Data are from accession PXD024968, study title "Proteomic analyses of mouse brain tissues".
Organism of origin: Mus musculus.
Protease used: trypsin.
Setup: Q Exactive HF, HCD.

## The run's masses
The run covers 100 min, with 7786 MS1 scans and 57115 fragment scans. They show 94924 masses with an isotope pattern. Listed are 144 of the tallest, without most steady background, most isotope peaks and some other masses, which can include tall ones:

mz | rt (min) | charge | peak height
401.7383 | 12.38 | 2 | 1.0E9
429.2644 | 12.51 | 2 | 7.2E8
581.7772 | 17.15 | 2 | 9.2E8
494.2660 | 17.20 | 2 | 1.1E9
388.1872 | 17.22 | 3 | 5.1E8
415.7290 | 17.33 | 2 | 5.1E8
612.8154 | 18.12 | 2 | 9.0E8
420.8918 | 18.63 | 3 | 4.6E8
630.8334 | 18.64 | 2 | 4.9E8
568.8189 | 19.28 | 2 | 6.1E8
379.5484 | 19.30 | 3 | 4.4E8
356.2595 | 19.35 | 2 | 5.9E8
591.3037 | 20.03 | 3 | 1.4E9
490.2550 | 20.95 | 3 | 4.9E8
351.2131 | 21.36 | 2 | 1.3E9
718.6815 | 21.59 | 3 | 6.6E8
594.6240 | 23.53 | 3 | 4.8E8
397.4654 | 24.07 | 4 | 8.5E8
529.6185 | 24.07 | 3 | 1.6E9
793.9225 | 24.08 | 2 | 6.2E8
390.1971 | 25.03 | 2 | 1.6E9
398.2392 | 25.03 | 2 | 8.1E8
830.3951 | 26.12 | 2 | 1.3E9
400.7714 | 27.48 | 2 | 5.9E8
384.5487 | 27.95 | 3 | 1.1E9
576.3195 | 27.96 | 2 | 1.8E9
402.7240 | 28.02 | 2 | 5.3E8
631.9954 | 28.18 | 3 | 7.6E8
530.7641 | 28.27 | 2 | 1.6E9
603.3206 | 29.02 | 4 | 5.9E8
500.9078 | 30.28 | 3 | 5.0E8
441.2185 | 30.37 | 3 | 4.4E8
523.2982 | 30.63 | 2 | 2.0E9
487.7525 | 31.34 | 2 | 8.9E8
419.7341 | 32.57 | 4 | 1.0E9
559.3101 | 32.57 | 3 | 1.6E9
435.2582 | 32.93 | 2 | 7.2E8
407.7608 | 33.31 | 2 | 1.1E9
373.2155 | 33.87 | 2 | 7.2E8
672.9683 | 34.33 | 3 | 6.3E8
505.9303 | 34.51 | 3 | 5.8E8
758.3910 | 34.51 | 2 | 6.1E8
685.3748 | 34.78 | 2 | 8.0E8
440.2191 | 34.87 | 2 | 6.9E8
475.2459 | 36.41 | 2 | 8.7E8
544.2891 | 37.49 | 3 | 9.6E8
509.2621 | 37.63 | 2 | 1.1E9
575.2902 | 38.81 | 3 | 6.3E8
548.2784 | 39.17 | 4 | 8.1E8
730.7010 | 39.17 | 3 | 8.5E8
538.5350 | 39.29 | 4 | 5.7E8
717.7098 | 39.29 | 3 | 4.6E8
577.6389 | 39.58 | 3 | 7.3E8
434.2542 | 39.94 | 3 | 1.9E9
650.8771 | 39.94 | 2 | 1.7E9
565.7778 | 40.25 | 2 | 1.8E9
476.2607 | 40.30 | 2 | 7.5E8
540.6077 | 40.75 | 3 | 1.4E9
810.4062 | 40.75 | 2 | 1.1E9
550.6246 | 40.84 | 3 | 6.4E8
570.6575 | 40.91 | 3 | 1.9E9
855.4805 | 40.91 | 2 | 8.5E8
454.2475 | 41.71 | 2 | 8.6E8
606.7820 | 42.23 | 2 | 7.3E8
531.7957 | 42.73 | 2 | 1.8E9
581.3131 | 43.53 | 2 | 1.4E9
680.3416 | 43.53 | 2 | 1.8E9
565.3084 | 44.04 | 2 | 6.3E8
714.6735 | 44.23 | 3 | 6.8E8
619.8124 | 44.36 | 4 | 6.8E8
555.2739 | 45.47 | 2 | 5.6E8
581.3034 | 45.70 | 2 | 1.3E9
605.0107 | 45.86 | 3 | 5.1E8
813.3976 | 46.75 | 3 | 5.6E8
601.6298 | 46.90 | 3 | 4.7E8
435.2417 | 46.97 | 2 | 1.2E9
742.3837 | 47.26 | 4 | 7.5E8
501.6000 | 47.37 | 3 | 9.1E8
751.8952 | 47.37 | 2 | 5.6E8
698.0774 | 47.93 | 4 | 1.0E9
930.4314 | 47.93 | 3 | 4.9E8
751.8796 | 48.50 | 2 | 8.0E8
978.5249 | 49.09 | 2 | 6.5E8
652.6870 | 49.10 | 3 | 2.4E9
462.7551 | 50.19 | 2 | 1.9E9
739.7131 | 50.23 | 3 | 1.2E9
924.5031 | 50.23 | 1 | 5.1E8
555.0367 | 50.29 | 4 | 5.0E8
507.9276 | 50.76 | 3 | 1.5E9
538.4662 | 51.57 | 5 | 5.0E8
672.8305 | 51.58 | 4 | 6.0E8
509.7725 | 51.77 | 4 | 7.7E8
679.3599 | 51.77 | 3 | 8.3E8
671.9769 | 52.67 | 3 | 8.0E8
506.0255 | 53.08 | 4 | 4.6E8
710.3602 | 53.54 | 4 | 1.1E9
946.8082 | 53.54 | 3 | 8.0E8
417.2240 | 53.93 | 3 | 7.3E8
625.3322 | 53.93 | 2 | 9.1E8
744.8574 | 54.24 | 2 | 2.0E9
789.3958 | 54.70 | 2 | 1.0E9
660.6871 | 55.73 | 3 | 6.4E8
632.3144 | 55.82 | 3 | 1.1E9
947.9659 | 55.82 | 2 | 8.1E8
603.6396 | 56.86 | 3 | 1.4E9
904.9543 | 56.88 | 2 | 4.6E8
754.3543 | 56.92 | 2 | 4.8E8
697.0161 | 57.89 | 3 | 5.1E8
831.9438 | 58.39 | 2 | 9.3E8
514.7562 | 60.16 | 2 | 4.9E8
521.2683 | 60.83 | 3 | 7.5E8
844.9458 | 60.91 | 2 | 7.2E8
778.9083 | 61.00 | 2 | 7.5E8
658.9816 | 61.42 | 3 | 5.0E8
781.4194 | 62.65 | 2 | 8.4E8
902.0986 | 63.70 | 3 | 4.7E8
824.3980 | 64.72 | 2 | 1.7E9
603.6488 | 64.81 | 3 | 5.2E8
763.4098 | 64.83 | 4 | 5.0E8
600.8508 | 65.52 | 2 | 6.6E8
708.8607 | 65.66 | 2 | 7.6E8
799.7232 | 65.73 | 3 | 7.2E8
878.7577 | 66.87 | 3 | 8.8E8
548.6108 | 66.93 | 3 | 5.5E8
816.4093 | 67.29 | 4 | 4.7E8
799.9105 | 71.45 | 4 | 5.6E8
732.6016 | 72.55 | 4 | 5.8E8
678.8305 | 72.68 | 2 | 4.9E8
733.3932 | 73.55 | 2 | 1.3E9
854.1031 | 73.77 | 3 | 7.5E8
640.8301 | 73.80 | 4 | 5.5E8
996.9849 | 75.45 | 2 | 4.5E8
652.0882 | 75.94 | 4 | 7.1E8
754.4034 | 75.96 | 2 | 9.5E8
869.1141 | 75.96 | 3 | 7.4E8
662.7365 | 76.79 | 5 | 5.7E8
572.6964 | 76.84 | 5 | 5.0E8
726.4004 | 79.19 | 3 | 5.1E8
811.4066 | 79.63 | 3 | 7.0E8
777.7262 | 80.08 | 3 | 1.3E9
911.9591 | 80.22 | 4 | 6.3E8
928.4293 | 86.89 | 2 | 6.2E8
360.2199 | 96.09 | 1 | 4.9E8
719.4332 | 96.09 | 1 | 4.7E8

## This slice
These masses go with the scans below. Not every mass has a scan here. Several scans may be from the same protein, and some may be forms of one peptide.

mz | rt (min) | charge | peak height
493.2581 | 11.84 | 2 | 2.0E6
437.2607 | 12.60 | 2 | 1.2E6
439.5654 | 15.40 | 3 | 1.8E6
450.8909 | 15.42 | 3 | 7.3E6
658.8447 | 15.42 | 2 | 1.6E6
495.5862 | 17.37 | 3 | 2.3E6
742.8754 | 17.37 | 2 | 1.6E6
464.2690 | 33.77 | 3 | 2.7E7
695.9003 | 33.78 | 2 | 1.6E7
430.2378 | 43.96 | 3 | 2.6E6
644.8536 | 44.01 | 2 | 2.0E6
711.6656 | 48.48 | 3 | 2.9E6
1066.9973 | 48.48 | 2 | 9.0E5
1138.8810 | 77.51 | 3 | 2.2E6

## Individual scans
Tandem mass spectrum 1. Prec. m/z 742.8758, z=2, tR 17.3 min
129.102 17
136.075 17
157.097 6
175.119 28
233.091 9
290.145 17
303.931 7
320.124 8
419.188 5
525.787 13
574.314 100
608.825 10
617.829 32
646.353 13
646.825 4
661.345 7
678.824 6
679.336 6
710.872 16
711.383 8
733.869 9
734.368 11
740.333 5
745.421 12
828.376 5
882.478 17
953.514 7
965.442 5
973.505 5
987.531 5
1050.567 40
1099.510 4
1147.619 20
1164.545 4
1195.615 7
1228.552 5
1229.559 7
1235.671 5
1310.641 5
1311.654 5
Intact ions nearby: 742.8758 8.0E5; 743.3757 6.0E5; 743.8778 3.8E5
Interpretation: YSSPPAHVKVEDR [99%]
Matched peaks: immonium Y = 136.075, y1 = 175.119, b2-H2O = 233.091, y2 = 290.145, b3-H2O = 320.124, y3 = 419.188, y9^2 = 525.787, y10^2 = 574.314, y11-H2O^2 = 608.825, y11^2 = 617.829, y5 = 646.353, y12^2 = 661.345, parent-H2O^2 = 733.869, parent-NH3^2 = 734.368, b7 = 740.333, y6 = 745.421, y7 = 882.478, y8 = 953.514, y9 = 1050.567, y10 = 1147.619, b11 = 1195.615, b12 = 1310.641, b12 iso1 = 1311.654

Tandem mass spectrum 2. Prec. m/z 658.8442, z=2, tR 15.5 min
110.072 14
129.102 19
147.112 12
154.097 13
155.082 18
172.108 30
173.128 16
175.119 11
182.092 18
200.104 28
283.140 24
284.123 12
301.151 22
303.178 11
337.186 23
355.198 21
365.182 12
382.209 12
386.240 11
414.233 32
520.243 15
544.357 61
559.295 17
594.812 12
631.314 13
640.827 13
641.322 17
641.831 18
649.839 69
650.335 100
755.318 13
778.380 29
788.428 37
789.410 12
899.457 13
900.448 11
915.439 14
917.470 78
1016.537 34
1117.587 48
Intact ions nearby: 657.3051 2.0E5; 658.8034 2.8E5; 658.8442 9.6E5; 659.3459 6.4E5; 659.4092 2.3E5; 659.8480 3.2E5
Interpretation: QATVEEDQRIK [99%]
Matched peaks: y1-H2O = 129.102, y1 = 147.112, a2 = 172.108, b2-H2O = 182.092, b2 = 200.104, b3-H2O = 283.140, b3-NH3 = 284.123, b3 = 301.151, b4-H2O = 382.209, b9-H2O^2 = 520.243, y4 = 544.357, y9^2 = 559.295, y10^2 = 594.812, parent-H2O^2 = 649.839, parent-NH3^2 = 650.335, b7-H2O = 755.318, y6 = 788.428, y7-H2O = 899.457, y7-NH3 = 900.448, y7 = 917.470, y8 = 1016.537, y9 = 1117.587

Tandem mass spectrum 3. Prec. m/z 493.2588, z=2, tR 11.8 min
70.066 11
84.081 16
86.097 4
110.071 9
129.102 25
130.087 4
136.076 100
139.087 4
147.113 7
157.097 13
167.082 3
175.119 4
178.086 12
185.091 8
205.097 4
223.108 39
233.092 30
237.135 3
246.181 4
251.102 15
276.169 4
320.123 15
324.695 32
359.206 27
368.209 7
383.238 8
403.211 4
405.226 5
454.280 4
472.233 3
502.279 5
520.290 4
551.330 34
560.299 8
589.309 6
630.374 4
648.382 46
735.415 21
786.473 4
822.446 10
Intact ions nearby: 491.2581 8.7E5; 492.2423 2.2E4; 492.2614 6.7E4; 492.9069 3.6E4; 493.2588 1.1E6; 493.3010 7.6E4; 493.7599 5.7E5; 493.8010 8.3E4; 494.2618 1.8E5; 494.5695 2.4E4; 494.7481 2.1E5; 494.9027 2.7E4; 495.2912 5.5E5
Against scan 1, the neutral mass is about 499.23 Da lighter. Moved by the same mass, divided by the ion's charge: scan 1's y6 to 246.181 (y2 here), y7 to 383.238 (y3 here), y8 to 454.280 (y4 here), y9 to 551.330 (y5 here), y9^2 to 276.169 (y5^2 here).
Interpretation: YSSPPAHVK [99%]
Matched peaks: immonium P = 70.066, immonium K-NH3 = 84.081, immonium H = 110.071, y1-H2O = 129.102, y1-NH3 = 130.087, immonium Y = 136.076, y1 = 147.113, internal SP-CO = 157.097, internal SP-H2O = 167.082, internal SP = 185.091, a2 = 223.108, b2-H2O = 233.092, internal HV = 237.135, y2 = 246.181, b2 = 251.102, y5^2 = 276.169, b3-H2O = 320.123, y6^2 = 324.695, y7-H2O^2 = 359.206, y7^2 = 368.209, y3 = 383.238, y8-NH3^2 = 403.211, internal PAHV = 405.226, y4 = 454.280, internal PPAHV = 502.279, y5 = 551.330, y6 = 648.382, y7 = 735.415, y8 = 822.446

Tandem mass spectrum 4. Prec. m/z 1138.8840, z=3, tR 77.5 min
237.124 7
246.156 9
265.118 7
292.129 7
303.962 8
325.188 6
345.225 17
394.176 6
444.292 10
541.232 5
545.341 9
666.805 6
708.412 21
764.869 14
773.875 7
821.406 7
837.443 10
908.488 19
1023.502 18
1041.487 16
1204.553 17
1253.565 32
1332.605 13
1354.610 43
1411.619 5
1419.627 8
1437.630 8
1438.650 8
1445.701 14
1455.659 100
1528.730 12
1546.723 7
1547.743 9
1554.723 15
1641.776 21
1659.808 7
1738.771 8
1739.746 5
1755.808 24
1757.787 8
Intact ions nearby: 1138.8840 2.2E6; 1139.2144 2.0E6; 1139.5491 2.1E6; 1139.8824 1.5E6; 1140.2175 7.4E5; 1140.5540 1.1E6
Interpretation: YTFESDKGLYQLTINSVTTDDDAEYTVVAR [99%]
Matched peaks: a2 = 237.124, y2 = 246.156, b2 = 265.118, internal YQ = 292.129, y3 = 345.225, b3-H2O = 394.176, y4 = 444.292, b4 = 541.232, y5 = 545.341, b11^2 = 666.805, y6 = 708.412, b13-H2O^2 = 764.869, b13^2 = 773.875, b14-H2O^2 = 821.406, y7 = 837.443, y8 = 908.488, y9 = 1023.502, b9 = 1041.487, b10 = 1204.553, y11 = 1253.565, b11 = 1332.605, y12 = 1354.610, y13-H2O = 1437.630, y13-NH3 = 1438.650, b12 = 1445.701, y13 = 1455.659, b13-H2O = 1528.730, b13 = 1546.723, y14 = 1554.723, y15 = 1641.776, b14 = 1659.808, y16-NH3 = 1738.771, y16 = 1755.808

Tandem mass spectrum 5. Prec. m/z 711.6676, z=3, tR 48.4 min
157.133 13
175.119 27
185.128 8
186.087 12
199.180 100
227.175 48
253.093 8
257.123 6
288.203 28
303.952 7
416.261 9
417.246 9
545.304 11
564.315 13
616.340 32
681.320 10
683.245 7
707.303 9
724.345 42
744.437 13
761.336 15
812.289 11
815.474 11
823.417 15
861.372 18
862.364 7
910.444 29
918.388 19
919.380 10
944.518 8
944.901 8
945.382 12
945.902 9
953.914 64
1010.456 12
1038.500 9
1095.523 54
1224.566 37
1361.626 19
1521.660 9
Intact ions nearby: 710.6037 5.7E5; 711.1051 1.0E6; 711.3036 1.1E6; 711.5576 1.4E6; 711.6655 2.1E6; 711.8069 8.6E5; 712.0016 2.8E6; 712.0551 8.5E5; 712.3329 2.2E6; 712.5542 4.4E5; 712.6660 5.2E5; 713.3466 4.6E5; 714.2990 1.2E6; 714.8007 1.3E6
Interpretation: LLANAEC[Carbamidomethyl]HEGQSVC[Carbamidomethyl]FEIR [99%]
Matched peaks: internal LA-CO = 157.133, y1 = 175.119, internal LA = 185.128, internal AN = 186.087, a2 = 199.180, b2 = 227.175, internal ANA = 257.123, y2 = 288.203, y3 = 417.246, y4 = 564.315, y11^2 = 681.320, y5 = 724.345, y12^2 = 761.336, y6 = 823.417, y14^2 = 861.372, y7 = 910.444, y15^2 = 918.388, y16-H2O^2 = 944.901, y16^2 = 953.914, y17^2 = 1010.456, y8 = 1038.500, y9 = 1095.523, y10 = 1224.566, y11 = 1361.626, y12 = 1521.660

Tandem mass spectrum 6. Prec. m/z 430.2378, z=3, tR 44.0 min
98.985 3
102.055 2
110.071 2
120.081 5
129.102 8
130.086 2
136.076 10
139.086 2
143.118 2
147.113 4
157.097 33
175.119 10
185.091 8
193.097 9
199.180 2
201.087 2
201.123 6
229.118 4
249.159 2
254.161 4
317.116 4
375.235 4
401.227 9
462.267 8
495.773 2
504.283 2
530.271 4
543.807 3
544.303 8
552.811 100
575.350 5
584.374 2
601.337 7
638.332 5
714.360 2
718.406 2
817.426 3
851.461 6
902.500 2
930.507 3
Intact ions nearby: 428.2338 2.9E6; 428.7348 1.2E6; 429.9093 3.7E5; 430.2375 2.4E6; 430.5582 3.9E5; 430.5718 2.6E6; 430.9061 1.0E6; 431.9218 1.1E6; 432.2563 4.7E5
Interpretation: SPPRFELSSLR [99%]
Matched peaks: immonium E = 102.055, immonium F = 120.081, a2 = 157.097, y1 = 175.119, b2 = 185.091, internal LS = 201.123, internal PR = 254.161, y3 = 375.235, y10^3 = 401.227, y4 = 462.267, y8-NH3^2 = 495.773, y8^2 = 504.283, internal PRFE = 530.271, y9-H2O^2 = 543.807, y9-NH3^2 = 544.303, y9^2 = 552.811, y5 = 575.350, y10^2 = 601.337, b6 = 714.360, y7 = 851.461

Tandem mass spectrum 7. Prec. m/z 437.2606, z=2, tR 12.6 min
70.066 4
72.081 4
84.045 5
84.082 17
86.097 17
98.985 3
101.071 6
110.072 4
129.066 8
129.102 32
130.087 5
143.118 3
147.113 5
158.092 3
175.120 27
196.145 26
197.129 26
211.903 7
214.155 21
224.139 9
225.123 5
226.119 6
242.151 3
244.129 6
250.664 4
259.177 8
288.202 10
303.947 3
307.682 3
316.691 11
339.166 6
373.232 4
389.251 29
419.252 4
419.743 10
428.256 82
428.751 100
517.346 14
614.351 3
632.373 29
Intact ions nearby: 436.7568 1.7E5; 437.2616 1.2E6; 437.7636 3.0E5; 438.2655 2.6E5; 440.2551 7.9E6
Interpretation: QIDKTLR [99%]
Matched peaks: immonium Q-NH3 = 84.045, immonium K-NH3 = 84.082, immonium L/I = 86.097, a1 = 101.071, y1-NH3 = 158.092, y1 = 175.120, a2 = 214.155, b2-H2O = 224.139, b2-NH3 = 225.123, b2 = 242.151, internal DK = 244.129, y4-NH3^2 = 250.664, y4^2 = 259.177, y2 = 288.202, y5-H2O^2 = 307.682, y5^2 = 316.691, b3-H2O = 339.166, y6^2 = 373.232, y3 = 389.251, parent-H2O^2 = 428.256, parent-NH3^2 = 428.751, y4 = 517.346, y5 = 632.373

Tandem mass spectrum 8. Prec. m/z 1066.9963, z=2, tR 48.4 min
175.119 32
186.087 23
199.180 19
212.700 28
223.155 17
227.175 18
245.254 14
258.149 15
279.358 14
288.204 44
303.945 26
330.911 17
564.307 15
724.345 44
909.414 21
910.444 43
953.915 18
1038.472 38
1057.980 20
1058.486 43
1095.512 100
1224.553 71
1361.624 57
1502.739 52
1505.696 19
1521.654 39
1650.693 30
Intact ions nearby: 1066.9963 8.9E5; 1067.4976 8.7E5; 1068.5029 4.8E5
Same neutral mass as scan 5, at another charge and at about the same time. The peaks in common include that scan's y4, y5, y7, y9, y10, y11, y12 and y16^2.
Interpretation: LLANAEC[Carbamidomethyl]HEGQSVC[Carbamidomethyl]FEIR [99%]
Matched peaks: y1 = 175.119, internal AN = 186.087, a2 = 199.180, b2 = 227.175, y2 = 288.204, y4 = 564.307, y5 = 724.345, b8 = 909.414, y7 = 910.444, y16^2 = 953.915, b9 = 1038.472, parent-H2O^2 = 1057.980, parent-NH3^2 = 1058.486, y9 = 1095.512, y10 = 1224.553, y11 = 1361.624, y12 = 1521.654, y13 = 1650.693

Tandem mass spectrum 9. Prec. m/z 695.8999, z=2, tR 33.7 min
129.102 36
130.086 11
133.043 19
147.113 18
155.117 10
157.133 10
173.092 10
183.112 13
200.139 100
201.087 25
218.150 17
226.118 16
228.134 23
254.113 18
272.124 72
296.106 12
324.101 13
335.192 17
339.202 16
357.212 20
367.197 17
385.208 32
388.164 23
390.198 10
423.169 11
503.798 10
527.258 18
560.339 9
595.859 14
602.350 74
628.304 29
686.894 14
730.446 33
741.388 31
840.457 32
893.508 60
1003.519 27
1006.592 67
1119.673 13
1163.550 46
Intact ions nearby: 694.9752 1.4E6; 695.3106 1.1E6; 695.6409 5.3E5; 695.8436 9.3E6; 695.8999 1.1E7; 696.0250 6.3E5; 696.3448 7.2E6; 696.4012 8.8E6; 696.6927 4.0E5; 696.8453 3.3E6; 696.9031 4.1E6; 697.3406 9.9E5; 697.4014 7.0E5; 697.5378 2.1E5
Interpretation: EAAILYKPAVSTK [99%]
Matched peaks: y1-H2O = 129.102, y1-NH3 = 130.086, y1 = 147.113, a2 = 173.092, b2 = 201.087, b3-H2O = 254.113, b3 = 272.124, y3 = 335.192, y7-NH3^2 = 357.212, b4-H2O = 367.197, b4 = 385.208, y9^2 = 503.798, y10^2 = 560.339, y11^2 = 595.859, y6 = 602.350, parent-H2O^2 = 686.894, y7 = 730.446, y8 = 893.508, y9 = 1006.592, y10 = 1119.673
Probable co-eluting peptide: NIC[Carbamidomethyl]YVITHGDAK (2+, m/z 695.84): y2 = 218.150, b2 = 228.134, b3 = 388.164, y4 = 390.198, y5 = 527.258, y6 = 628.304, y7 = 741.388, y8 = 840.457, y9 = 1003.519, y10 = 1163.550

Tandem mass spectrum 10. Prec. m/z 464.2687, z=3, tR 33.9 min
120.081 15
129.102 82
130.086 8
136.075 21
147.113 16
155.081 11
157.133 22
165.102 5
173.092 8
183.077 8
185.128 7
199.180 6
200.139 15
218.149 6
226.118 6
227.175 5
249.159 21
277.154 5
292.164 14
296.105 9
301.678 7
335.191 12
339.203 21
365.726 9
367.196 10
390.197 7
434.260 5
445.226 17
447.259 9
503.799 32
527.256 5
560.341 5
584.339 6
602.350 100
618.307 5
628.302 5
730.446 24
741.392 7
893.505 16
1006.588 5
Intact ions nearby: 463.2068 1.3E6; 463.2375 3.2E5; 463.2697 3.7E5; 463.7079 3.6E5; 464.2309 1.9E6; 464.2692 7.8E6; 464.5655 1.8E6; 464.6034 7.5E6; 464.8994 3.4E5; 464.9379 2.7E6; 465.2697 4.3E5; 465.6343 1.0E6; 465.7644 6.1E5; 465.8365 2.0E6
Same neutral mass as scan 9, at another charge and at about the same time. Recurring here: that scan's y1, y3, y6, y7, y8, y9, y9^2 and y10^2.
Interpretation: EAAILYKPAVSTK [99%]
Matched peaks: y1-H2O = 129.102, y1-NH3 = 130.086, immonium Y = 136.075, y1 = 147.113, internal AI-CO = 157.133, a2 = 173.092, b2-H2O = 183.077, internal AI = 185.128, internal IL-CO = 199.180, internal IL = 227.175, internal LY-CO = 249.159, internal LY = 277.154, internal YK = 292.164, y6^2 = 301.678, y3 = 335.191, y7^2 = 365.726, b4-H2O = 367.196, y4 = 434.260, y8^2 = 447.259, y9^2 = 503.799, y10^2 = 560.341, y6-H2O = 584.339, y6 = 602.350, y7 = 730.446, y8 = 893.505, y9 = 1006.588

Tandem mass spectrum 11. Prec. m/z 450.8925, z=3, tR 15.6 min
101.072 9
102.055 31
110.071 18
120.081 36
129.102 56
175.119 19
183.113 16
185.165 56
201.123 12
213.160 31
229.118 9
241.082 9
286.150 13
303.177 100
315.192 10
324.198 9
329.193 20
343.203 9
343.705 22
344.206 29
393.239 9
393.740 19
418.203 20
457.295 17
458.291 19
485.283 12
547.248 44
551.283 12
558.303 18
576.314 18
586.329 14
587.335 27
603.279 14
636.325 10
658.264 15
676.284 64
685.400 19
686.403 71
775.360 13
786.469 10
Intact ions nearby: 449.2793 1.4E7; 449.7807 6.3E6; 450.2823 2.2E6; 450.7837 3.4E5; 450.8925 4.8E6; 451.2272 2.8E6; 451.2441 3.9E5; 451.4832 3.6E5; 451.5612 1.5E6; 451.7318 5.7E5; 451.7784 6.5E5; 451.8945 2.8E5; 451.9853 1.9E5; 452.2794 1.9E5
Interpretation: FKQATVEEDQR [99%]
Matched peaks: immonium Q = 101.072, immonium E = 102.055, immonium F = 120.081, y1 = 175.119, y2-NH3 = 286.150, y2 = 303.177, b6-H2O^2 = 329.193, y3 = 418.203, y4 = 547.248, b5-H2O = 558.303, b5 = 576.314, y5 = 676.284, y6 = 775.360

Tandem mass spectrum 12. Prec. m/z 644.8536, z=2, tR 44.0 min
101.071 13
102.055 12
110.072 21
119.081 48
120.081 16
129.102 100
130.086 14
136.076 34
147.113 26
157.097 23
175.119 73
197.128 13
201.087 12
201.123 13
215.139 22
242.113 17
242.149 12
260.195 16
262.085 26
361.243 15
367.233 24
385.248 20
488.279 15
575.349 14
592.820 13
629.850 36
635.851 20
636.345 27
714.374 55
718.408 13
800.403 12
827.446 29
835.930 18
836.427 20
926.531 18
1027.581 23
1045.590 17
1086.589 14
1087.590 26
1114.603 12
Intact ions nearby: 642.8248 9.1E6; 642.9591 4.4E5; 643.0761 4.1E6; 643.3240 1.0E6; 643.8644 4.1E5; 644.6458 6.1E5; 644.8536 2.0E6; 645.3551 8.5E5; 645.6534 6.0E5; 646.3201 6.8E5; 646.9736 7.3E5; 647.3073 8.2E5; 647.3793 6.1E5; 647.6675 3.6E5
Interpretation: SPPRFELSSLR [90%]
Matched peaks: immonium E = 102.055, immonium F = 120.081, a2 = 157.097, y1 = 175.119, y5 = 575.349, y10-NH3^2 = 592.820, parent-H2O^2 = 635.851, parent-NH3^2 = 636.345, b7 = 827.446, y9-H2O = 1086.589, y9-NH3 = 1087.590, b10 = 1114.603

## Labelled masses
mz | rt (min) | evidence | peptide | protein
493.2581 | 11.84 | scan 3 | YSSPPAHVK | Ttn
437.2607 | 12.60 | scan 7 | QIDKTLR | Ttn
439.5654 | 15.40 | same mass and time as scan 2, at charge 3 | QATVEEDQRIK | Ttn
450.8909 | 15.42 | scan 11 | FKQATVEEDQR | Ttn
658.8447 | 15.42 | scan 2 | QATVEEDQRIK | Ttn
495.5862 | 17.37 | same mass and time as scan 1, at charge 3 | YSSPPAHVKVEDR | Ttn
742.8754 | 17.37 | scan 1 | YSSPPAHVKVEDR | Ttn
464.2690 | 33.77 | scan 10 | EAAILYKPAVSTK | Ttn
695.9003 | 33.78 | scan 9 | EAAILYKPAVSTK | Ttn
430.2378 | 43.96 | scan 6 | SPPRFELSSLR | Ttn
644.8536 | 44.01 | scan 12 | SPPRFELSSLR | Ttn
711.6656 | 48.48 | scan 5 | LLANAEC[Carbamidomethyl]HEGQSVC[Carbamidomethyl]FEIR | Ttn
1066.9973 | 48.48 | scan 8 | LLANAEC[Carbamidomethyl]HEGQSVC[Carbamidomethyl]FEIR | Ttn
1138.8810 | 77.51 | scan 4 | YTFESDKGLYQLTINSVTTDDDAEYTVVAR | Ttn

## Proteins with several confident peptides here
- Scans 1, 2, 3, 4, 5, 6, 7, 8, 9, 10, 11 and 12: 9 peptides of Titin (Ttn, A2ASS6). These scans cover residues 33527-33556, 33588-33605, 33696-33702, 33725-33737, 33768-33780 and 33920-33943 of its 35213 residues.